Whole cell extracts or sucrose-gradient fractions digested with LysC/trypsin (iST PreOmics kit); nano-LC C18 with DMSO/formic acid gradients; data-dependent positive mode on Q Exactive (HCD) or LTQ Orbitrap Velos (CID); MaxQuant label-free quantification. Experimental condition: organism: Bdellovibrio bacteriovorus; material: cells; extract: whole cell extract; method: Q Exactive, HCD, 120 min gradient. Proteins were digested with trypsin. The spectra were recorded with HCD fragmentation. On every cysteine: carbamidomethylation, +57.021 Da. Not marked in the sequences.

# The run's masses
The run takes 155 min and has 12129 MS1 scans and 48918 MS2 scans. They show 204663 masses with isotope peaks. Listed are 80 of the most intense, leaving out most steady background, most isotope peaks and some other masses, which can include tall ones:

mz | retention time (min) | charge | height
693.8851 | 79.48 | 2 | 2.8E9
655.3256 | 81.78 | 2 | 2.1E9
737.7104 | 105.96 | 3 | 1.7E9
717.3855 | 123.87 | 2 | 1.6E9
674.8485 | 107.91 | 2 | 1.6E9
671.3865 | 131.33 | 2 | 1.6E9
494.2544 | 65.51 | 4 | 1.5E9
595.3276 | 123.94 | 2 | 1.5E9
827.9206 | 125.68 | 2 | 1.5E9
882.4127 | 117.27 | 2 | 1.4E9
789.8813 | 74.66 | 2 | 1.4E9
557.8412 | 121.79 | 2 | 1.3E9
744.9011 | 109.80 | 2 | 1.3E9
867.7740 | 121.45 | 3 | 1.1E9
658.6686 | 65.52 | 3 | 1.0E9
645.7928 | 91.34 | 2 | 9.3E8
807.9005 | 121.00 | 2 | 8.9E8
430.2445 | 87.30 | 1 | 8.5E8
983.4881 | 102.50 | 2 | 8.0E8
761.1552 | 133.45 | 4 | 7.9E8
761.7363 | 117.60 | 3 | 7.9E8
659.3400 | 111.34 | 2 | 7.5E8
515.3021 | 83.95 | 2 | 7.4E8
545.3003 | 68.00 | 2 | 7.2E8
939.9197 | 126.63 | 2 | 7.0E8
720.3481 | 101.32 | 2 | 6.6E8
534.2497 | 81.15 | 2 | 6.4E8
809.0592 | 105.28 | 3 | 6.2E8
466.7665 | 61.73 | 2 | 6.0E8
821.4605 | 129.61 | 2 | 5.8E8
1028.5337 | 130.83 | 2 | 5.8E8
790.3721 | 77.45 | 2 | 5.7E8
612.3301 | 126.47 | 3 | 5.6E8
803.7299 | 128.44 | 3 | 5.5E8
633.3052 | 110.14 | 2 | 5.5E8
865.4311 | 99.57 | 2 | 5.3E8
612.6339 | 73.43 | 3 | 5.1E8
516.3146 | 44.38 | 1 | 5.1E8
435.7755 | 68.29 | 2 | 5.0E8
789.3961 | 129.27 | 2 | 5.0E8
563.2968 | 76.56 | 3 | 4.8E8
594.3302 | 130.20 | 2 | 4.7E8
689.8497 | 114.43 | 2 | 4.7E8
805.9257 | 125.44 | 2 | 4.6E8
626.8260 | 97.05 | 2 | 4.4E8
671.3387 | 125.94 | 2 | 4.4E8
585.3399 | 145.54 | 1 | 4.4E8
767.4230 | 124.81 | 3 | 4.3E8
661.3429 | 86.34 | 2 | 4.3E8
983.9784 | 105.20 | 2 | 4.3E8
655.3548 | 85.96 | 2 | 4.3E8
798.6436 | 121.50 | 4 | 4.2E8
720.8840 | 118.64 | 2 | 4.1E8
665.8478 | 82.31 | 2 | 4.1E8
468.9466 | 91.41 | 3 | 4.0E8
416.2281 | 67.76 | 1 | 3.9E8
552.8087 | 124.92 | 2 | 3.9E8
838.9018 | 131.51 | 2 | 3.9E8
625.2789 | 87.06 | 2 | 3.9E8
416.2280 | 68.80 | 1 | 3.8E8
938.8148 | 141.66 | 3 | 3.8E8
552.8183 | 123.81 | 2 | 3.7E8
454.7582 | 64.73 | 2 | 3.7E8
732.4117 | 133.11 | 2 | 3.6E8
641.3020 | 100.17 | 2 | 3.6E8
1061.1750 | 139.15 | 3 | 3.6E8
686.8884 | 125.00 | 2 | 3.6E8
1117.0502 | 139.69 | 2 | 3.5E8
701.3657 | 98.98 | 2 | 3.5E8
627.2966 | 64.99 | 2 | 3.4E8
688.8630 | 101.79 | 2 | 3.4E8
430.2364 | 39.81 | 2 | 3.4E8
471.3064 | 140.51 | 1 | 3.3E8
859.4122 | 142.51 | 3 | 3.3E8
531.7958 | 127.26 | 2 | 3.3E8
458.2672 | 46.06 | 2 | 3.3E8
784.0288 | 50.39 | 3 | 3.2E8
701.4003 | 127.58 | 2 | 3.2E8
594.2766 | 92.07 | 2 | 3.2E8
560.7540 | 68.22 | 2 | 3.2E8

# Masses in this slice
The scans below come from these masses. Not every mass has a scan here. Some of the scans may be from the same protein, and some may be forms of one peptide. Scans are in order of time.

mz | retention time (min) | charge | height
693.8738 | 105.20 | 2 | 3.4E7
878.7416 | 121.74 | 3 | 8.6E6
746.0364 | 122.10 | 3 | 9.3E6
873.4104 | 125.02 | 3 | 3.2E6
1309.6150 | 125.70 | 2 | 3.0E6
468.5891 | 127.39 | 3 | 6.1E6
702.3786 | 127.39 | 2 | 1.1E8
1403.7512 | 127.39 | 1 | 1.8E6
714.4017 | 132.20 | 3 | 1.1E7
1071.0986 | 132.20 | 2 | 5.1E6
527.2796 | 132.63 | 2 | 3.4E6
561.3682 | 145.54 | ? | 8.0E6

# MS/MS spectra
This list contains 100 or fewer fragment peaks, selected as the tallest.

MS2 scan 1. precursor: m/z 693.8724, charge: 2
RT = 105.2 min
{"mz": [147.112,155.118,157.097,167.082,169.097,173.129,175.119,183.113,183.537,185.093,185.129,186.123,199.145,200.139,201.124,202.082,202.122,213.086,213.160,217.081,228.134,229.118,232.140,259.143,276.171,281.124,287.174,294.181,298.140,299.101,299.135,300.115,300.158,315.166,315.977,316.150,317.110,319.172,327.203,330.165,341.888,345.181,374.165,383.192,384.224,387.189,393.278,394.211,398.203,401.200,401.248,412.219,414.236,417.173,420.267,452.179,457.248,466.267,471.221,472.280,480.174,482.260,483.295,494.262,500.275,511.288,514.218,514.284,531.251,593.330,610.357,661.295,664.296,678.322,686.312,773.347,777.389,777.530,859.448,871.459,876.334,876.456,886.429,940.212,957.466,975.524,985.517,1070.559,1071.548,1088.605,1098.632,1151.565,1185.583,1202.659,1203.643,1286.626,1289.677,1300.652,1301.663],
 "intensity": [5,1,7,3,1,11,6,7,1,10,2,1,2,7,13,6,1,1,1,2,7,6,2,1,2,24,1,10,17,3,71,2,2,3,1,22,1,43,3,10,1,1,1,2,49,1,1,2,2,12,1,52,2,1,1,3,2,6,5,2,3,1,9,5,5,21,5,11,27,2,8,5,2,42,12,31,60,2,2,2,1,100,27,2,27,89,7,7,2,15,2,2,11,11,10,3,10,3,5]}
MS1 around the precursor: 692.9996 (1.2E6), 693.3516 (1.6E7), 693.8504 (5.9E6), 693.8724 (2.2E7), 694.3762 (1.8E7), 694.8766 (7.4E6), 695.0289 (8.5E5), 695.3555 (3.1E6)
Assigned peaks:
876.456  y8
975.524  y9
299.135  b3
777.389  y7
412.219  b4
384.224  a4
319.172  y3
678.322  y6
531.251  y5
281.124  b3-H2O
511.288  b5
1088.605  y10
1202.659  y11
1289.677  y12
185.093  b2
483.295  a5
610.357  b6
157.097  a2
200.139  int(NI-CO)
228.134  int(NI)
175.119  y1
202.082  int(SN)
494.262  b5-NH3
661.295  y6-NH3
315.166  int(SNI)
327.203  int(NIV)
167.082  b2-H2O
414.236  int(SNIV)
593.330  b6-NH3
199.145  int(VV)
394.211  b4-H2O
232.140  y2
213.160  int(IV)
417.173  y4-NH3
213.086  int(PD)
Rank 1: PSNIVVVFPDSGR (99%)

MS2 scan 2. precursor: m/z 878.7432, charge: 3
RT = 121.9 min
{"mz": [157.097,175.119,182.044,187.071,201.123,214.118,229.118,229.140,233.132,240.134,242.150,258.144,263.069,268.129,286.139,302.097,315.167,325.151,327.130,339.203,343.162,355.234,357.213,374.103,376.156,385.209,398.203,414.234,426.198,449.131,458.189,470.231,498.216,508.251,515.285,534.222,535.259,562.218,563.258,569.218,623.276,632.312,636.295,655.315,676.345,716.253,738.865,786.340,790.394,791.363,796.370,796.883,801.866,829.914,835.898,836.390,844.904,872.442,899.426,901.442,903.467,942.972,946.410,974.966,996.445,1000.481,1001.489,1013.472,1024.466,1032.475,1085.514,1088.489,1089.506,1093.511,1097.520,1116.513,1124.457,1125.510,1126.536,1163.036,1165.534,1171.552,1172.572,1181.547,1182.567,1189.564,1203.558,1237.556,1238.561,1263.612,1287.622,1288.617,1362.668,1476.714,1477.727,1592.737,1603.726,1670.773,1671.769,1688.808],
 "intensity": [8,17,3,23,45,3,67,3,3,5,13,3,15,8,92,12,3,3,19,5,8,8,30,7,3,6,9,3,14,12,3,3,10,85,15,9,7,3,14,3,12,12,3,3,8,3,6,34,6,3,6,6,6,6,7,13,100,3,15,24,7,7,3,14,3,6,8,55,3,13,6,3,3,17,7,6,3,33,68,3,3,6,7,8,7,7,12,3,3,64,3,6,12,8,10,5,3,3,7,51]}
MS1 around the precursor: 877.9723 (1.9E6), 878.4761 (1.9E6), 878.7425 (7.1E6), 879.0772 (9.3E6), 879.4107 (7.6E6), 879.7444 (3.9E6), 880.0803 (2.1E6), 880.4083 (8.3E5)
Assigned peaks:
844.904  y14^2+
286.139  b3
508.251  y4
1126.536  y9
229.118  b2
1263.612  y10
1013.472  y8
1688.808  y14
201.123  a2
786.340  y6
1125.510  y19^2+
357.213  a4
901.442  y15^2+
187.071  int(EG)
327.130  int(PDN)
1093.511  y19-CH4SO^2+
175.119  y1
263.069  int(DM(ox))
899.426  y7
974.966  y16^2+
563.258  int(PDNVH)
426.198  int(PDNV)
836.390  y14-NH3^2+
1032.475  y17^2+
449.131  int(GEDM(ox))
1203.558  y21^2+
302.097  int(GED)
623.276  y5
1362.668  y11
632.312  y10^2+
1477.727  y12 iso1
157.097  int(GV)
676.345  int(PDNVHL)
343.162  int(EGVG)
1476.714  y12
268.129  b3-H2O
835.898  y14-H2O^2+
1671.769  y14-NH3
1171.552  y21-CH4SO^2+
1116.513  y19-H2O^2+
1000.481  y17-CH4SO^2+
738.865  y12^2+
385.209  b4
796.370  y13^2+
996.445  y8-NH3
258.144  a3
214.118  int(NV)
1088.489  y18-NH3^2+
1670.773  y14-H2O
376.156  int(DM(ox)L)
946.410  b9
1603.726  b15-H2O
Rank 1: VEGVGEDM(ox)LPDNVHLNIYDGFER (99%)

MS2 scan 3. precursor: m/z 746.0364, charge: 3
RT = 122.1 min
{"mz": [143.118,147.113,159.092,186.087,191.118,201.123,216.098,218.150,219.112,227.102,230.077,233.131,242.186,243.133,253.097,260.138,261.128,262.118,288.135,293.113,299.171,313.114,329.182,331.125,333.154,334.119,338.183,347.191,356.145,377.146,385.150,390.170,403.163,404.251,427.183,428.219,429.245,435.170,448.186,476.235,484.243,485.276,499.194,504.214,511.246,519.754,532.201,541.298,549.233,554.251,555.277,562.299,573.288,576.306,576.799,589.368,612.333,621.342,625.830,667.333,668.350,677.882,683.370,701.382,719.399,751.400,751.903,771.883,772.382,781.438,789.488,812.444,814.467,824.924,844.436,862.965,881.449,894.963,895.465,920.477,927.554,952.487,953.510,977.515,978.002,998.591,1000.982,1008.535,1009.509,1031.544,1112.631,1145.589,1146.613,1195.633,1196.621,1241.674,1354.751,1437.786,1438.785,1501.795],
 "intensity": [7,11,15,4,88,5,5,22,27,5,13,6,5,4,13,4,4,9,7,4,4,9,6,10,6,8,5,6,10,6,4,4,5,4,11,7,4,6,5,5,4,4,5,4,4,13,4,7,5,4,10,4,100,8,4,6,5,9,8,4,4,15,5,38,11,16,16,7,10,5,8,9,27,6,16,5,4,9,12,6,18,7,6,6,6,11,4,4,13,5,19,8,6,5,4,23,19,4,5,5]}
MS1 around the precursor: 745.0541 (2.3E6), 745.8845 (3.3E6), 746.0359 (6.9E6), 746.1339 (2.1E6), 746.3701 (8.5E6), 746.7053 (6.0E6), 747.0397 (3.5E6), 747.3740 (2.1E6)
Assigned peaks:
573.288  y5
191.118  a2
701.382  y6
219.112  b2
814.467  y7
1241.674  y11
218.150  y2
1354.751  y12
1112.631  y10
927.554  y8
844.436  y14^2+
751.903  y13^2+ iso1
751.400  y13^2+
159.092  imm W
677.882  y12^2+
230.077  int(ND)
895.465  y15^2+ iso1
147.113  y1
998.591  y9
719.399  y13-CH4SO^2+
427.183  int(PEEA)
331.125  int(NDT)
555.277  y5-H2O
356.145  int(PEE)
313.114  int(NDT-H2O)
812.444  y14-CH4SO^2+
262.118  int(FN)
621.342  y11^2+
894.963  y15^2+
334.119  int(WM(ox))
288.135  int(TW)
333.154  b3
377.146  int(FND)
233.131  int(M(ox)I-CO)
347.191  y3
329.182  y3-H2O
435.170  int(TWM(ox))
1438.785  y13-CH4SO iso1
1501.795  y13
862.965  y15-CH4SO^2+
227.102  int(PE)
549.233  b5
683.370  y6-H2O
201.123  y2-NH3
242.186  int(LK)
403.163  int(DTW)
476.235  y4
612.333  y11-H2O^2+
448.186  b4
299.171  int(NAL)
243.133  int(IE)
261.128  int(M(ox)I)
504.214  int(M(ox)IEN)
390.170  int(M(ox)IE)
1000.982  b17-H2O^2+
532.201  b5-NH3
484.243  int(KPEE)
260.138  int(TW-CO)
385.150  int(DTW-H2O)
186.087  int(NA)
1437.786  y13-CH4SO
Rank 1: AFNDTWM(ox)IENALLKPEEAK (99%)

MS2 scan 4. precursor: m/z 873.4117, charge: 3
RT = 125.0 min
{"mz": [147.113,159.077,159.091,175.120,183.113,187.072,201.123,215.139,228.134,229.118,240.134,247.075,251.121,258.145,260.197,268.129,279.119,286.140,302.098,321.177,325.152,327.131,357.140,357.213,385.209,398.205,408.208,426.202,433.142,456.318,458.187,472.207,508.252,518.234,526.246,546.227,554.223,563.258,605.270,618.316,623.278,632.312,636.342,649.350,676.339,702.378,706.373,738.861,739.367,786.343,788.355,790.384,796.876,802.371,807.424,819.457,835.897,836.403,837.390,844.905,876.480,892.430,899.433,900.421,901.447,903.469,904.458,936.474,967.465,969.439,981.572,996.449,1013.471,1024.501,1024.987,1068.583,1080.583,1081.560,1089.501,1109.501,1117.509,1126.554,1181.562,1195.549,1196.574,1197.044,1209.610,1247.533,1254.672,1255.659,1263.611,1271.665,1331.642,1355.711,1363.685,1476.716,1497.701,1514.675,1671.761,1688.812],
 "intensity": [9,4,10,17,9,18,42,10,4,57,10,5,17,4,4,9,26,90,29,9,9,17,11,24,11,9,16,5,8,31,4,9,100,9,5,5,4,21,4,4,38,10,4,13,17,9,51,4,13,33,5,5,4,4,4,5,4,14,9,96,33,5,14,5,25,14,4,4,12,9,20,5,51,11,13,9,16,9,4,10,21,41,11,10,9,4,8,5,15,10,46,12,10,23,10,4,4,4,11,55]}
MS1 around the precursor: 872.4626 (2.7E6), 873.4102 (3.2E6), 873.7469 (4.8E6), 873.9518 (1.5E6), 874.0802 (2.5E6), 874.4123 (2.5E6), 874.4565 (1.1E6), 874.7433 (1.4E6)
Against scan 2, the neutral mass is about 15.99 Da lighter. Recurring here: scan 2's y9, y10, y10^2+, y12, y12^2+, y14, y14^2+ and y15^2+. Shifted by that mass, divided by the ion's charge: scan 2's y19^2+ to 1117.509, y21^2+ to 1195.549.
Assigned peaks:
508.252  y4
844.905  y14^2+
286.140  b3
229.118  b2
1688.812  y14
1013.471  y8
1263.611  y10
201.123  a2
1126.554  y9
623.278  y5
786.343  y6
302.098  int(GED)
901.447  y15^2+
357.213  a4
563.258  int(PDNVH)
1117.509  y19^2+
187.072  int(EG)
327.131  int(PDN)
676.339  int(PDNVHL)
175.120  y1
899.433  y7
1671.761  y14-NH3
385.209  b4
1195.549  y21^2+
632.312  y10^2+
268.129  b3-H2O
433.142  int(GEDM)
247.075  int(DM)
426.202  int(PDNV)
996.449  y8-NH3
159.077  int(EG-CO)
228.134  int(LN)
605.270  y5-H2O
835.897  y14-H2O^2+
1476.716  y12
258.145  a3
738.861  y12^2+
Rank 1: VEGVGEDMLPDNVHLNIYDGFER (99%)

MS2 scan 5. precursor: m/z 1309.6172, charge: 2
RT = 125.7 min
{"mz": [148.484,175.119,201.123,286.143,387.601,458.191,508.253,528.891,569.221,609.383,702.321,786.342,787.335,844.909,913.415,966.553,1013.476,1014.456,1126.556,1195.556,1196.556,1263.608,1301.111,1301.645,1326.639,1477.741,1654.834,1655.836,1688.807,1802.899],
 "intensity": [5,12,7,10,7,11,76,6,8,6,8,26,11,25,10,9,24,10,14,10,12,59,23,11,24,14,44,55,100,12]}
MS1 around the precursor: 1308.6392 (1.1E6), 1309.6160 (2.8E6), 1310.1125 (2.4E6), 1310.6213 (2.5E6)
The same neutral mass as scan 4, in a different charge state. Recurring here: that scan's y4, y6, y8, y9, y10, y14, y14^2+ and y21^2+.
Assigned peaks:
1688.807  y14
508.253  y4
1263.608  y10
786.342  y6
844.909  y14^2+
1013.476  y8
1301.111  prec-NH3^2+
1126.556  y9
175.119  y1
286.143  b3
1195.556  y21^2+
201.123  a2
Rank 1: VEGVGEDMLPDNVHLNIYDGFER (90%)

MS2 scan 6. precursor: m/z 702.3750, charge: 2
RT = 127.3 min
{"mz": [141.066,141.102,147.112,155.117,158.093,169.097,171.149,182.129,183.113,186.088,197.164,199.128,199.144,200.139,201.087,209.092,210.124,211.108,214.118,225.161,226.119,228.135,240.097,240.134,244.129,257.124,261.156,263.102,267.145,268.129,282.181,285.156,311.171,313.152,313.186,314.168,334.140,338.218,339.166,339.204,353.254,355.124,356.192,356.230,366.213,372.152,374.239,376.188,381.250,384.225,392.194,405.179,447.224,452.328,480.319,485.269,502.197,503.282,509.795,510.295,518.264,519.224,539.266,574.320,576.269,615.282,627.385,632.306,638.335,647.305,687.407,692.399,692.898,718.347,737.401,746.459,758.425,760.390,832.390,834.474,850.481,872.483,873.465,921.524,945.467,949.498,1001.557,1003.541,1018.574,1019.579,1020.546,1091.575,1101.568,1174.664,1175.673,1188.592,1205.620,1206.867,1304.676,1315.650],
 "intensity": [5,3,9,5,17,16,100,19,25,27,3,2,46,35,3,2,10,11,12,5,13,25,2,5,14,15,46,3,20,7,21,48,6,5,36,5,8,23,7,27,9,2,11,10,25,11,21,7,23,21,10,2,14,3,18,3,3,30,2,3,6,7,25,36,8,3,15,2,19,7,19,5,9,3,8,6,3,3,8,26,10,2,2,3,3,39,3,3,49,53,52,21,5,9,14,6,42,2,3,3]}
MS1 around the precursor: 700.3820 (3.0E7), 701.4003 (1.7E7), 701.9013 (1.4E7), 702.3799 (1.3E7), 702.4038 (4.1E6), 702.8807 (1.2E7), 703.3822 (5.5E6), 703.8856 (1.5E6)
Assigned peaks:
171.149  a2
1020.546  y9
285.156  int(VNA)
199.144  b2
261.156  y2
1205.620  y11
949.498  y8
313.186  b3
574.320  y5
200.139  int(LN-CO)
503.282  y4
186.088  int(NA)
834.474  y7
366.213  b4-H2O
228.135  int(LN)
1091.575  y10
384.225  b4
374.239  y3
687.407  y6
158.093  int(NA-CO)
257.124  int(NAA)
244.129  y2-NH3
447.224  int(ADFL)
214.118  int(VN)
356.192  int(VNAA)
372.152  int(NAAD)
356.230  y3-H2O
147.112  y1
334.140  int(ADF)
376.188  int(DFL)
1188.592  y11-NH3
263.102  int(DF)
485.269  y4-H2O
201.087  int(AE)
1304.676  y12
405.179  int(AADF)
Rank 1: VVNAADFLAELNK (90%)

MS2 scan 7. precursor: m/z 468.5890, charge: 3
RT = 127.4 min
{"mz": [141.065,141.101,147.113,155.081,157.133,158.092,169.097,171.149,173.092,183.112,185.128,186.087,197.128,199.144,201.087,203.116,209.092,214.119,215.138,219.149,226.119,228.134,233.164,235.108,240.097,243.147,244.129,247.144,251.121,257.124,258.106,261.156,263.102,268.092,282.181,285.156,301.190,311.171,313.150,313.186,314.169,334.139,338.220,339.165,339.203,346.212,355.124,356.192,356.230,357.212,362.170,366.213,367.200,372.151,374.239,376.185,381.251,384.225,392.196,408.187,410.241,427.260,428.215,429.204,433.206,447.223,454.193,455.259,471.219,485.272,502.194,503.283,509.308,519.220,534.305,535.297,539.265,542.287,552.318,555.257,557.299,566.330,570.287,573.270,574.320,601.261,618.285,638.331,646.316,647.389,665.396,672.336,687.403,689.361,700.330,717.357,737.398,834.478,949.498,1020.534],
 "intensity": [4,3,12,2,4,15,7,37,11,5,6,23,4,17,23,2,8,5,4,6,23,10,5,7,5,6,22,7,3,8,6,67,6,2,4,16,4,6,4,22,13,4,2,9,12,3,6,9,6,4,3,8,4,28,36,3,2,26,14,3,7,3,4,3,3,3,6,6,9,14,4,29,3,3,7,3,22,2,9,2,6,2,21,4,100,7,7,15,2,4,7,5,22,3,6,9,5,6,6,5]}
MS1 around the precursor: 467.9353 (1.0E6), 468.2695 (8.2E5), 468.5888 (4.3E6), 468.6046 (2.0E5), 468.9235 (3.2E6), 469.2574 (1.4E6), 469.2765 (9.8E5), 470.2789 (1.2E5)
The same neutral mass as scan 6, in a different charge state and at about the same time. The peaks in common include that scan's y2, y3, y4, y5, y6, y7, y8 and y9.
Assigned peaks:
574.320  y5
261.156  y2
171.149  a2
374.239  y3
503.283  y4
372.151  int(NAAD)
384.225  b4
201.087  int(AE)
186.087  int(NA)
687.403  y6
244.129  y2-NH3
313.186  b3
570.287  b6
199.144  b2
158.092  int(NA-CO)
485.272  y4-H2O
314.169  int(LAE)
147.113  y1
173.092  int(AE-CO)
356.192  int(VNAA)
717.357  b7
257.124  int(NAA)
366.213  b4-H2O
235.108  int(DF-CO)
834.478  y7
243.147  y2-H2O
185.128  int(LA)
700.330  b7-NH3
949.498  y8
263.102  int(DF)
356.230  y3-H2O
258.106  int(AAD)
455.259  b5
214.119  int(VN)
1020.534  y9
334.139  int(ADF)
367.200  b4-NH3
157.133  int(LA-CO)
357.212  y3-NH3
428.215  int(AELN)
376.185  int(DFL)
447.223  int(ADFL)
689.361  a7
Rank 1: VVNAADFLAELNK (99%)
Probably mixed in: QVGVPALVVFMNK (3+, m/z 467.94): b2 228.134, b3 285.156, y3 392.196, y4 539.265, b6 552.318, y5 638.331, b7 665.396, y6 737.398

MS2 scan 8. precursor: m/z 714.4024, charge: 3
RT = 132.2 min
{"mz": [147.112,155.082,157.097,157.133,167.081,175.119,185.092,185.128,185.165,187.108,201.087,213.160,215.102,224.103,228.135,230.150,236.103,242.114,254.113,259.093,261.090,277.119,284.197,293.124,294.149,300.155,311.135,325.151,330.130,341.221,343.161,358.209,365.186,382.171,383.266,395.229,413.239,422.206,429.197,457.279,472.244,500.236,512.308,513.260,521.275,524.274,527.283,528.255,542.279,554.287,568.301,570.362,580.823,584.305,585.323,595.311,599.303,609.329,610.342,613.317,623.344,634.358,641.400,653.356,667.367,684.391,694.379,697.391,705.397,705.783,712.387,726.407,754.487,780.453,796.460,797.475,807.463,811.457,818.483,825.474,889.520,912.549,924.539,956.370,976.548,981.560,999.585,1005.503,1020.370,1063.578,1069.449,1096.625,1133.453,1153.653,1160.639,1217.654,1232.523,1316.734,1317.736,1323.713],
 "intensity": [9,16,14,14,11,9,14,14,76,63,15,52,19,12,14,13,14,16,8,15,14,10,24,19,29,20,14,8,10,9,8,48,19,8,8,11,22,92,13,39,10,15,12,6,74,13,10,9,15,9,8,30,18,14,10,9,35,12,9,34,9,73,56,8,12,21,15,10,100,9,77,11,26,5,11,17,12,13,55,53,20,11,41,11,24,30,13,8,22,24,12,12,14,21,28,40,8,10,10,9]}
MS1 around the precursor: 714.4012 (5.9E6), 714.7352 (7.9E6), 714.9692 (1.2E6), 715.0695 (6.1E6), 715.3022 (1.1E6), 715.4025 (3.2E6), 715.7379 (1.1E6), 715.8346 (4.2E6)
Assigned peaks:
705.397  y7
422.206  y4
712.387  b7
185.165  a2
521.275  y5
634.358  y6
641.400  y7-CH4SO
818.483  y8
825.474  b8
213.160  b2
358.209  y4-CH4SO
924.539  b9
1217.654  y13
457.279  y5-CH4SO
599.303  b6
570.362  y6-CH4SO
981.560  b10
294.149  y2
1160.639  y12
976.548  y10
284.197  b3
1063.578  y11
413.239  b4
684.391  a7
1153.653  y13-CH4SO
889.520  y9
300.155  int(VAE)
365.186  y3
580.823  y12^2+
797.475  a8
155.082  int(GP)
242.114  int(GPS)
542.279  b5
694.379  b7-H2O
201.087  int(AE)
259.093  int(EE)
157.133  int(AL-CO)
185.092  int(PS)
157.097  int(VG)
185.128  int(AL)
228.135  int(VGA)
230.150  y2-CH4SO
524.274  b5-H2O
429.197  int(VAEE)
999.585  y11-CH4SO
224.103  int(GPS-H2O)
609.329  y13^2+
807.463  b8-H2O
912.549  y10-CH4SO
167.081  int(PS-H2O)
395.229  b4-H2O
277.119  y2-NH3
1317.736  y14 iso1
330.130  int(AEE)
1316.734  y14
527.283  int(PSSALA)
147.112  y1
1323.713  b14
341.221  int(ALVG)
383.266  int(GLLV)
343.161  int(PSSA)
Rank 1: LVAEEGLLVGPSSALALVGAM(ox)K (99%)

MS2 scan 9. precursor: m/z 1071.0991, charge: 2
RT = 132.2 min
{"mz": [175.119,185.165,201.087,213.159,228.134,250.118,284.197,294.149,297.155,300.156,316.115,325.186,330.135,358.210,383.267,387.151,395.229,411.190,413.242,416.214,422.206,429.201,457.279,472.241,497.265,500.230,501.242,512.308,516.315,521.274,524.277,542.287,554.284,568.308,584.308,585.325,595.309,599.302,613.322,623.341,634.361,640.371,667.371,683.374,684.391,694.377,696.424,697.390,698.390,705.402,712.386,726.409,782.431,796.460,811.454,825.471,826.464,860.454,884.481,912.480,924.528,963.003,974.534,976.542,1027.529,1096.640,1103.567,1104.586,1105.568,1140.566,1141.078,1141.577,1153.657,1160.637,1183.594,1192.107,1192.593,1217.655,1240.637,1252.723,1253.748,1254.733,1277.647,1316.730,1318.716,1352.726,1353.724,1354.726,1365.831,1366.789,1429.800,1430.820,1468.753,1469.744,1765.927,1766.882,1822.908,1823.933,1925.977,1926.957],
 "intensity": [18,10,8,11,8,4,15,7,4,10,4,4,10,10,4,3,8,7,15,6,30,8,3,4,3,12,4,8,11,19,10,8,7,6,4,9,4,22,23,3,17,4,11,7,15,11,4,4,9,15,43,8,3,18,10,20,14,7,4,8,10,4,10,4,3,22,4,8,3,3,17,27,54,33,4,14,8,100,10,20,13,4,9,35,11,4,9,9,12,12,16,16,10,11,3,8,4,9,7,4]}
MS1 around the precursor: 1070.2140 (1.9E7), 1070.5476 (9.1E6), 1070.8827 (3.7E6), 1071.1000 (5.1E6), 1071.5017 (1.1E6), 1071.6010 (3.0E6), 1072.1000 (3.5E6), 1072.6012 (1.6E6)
Same neutral mass as scan 8, in a different charge state and at about the same time. Recurring here: scan 8's y4, y5, y6, y7, y10, y12, y13 and y14.
Assigned peaks:
1217.655  y13
1153.657  y13-CH4SO
712.386  b7
1316.730  y14
1160.637  y12
422.206  y4
1096.640  y12-CH4SO
599.302  b6
825.471  b8
1252.723  y14-CH4SO
521.274  y5
634.361  y6
1429.800  y15
413.242  b4
284.197  b3
684.391  a7
705.402  y7
694.377  b7-H2O
213.159  b2
924.528  b9
524.277  b5-H2O
358.210  y4-CH4SO
185.165  a2
300.156  int(VAE)
542.287  b5
395.229  b4-H2O
228.134  int(VGA)
429.201  int(VAEE)
294.149  y2
976.542  y10
383.267  int(GLLV)
316.115  int(EEG)
387.151  int(AEEG)
457.279  y5-CH4SO
Rank 1: LVAEEGLLVGPSSALALVGAM(ox)K (99%)

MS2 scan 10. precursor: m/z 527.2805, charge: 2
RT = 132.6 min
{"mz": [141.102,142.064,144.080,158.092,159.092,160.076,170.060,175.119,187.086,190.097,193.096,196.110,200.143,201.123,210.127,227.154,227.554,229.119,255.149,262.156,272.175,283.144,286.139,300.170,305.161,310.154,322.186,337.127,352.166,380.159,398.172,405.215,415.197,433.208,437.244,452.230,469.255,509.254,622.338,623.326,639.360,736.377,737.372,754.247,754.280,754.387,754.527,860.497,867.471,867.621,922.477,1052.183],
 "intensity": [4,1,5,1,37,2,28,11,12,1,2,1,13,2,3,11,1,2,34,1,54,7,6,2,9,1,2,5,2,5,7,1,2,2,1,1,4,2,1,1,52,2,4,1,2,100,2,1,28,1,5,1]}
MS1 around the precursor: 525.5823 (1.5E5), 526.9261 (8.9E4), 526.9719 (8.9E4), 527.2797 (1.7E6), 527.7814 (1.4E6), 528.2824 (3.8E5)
Assigned peaks:
754.387  y6
272.175  a2
639.360  y5
159.092  imm W
867.471  y7
175.119  y1
305.161  y2-NH3
286.139  int(DLG)
469.255  y3
300.170  b2
415.197  b3
352.166  int(GFF)
509.254  y4-NH3
201.123  int(ID-CO)
433.208  int(DLGF)
322.186  y2
229.119  int(ID)
736.377  y6-H2O
622.338  y5-NH3
452.230  y3-NH3
158.092  y1-NH3
Rank 1: WIDLGFFR (99%)

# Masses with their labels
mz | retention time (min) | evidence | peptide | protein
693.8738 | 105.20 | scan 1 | PSNIVVVFPDSGR | Cystathionine beta-synthase (Q6MGX3)
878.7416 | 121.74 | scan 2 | VEGVGEDM(ox)LPDNVHLNIYDGFER | Cystathionine beta-synthase (Q6MGX3)
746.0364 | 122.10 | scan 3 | AFNDTWM(ox)IENALLKPEEAK | Cystathionine beta-synthase (Q6MGX3)
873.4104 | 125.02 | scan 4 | VEGVGEDMLPDNVHLNIYDGFER | Cystathionine beta-synthase (Q6MGX3)
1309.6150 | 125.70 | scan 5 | VEGVGEDMLPDNVHLNIYDGFER | Cystathionine beta-synthase (Q6MGX3)
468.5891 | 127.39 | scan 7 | VVNAADFLAELNK | Cystathionine beta-synthase (Q6MGX3)
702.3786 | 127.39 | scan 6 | VVNAADFLAELNK | Cystathionine beta-synthase (Q6MGX3)
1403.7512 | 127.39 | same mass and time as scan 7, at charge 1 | VVNAADFLAELNK | Cystathionine beta-synthase (Q6MGX3)
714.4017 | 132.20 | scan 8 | LVAEEGLLVGPSSALALVGAM(ox)K | Cystathionine beta-synthase (Q6MGX3)
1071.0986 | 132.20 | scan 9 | LVAEEGLLVGPSSALALVGAM(ox)K | Cystathionine beta-synthase (Q6MGX3)
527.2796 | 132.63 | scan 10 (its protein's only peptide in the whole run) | WIDLGFFR | rodA (rests on one peptide)
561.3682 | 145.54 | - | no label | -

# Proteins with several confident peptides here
- Scans 1, 2, 3, 4, 5, 6, 7, 8 and 9: 5 peptides of Cystathionine beta-synthase (Bd3796, Q6MGX3). These scans cover residues 230-252, 265-286, 294-306, 312-330 and 336-348 of its 348 residues.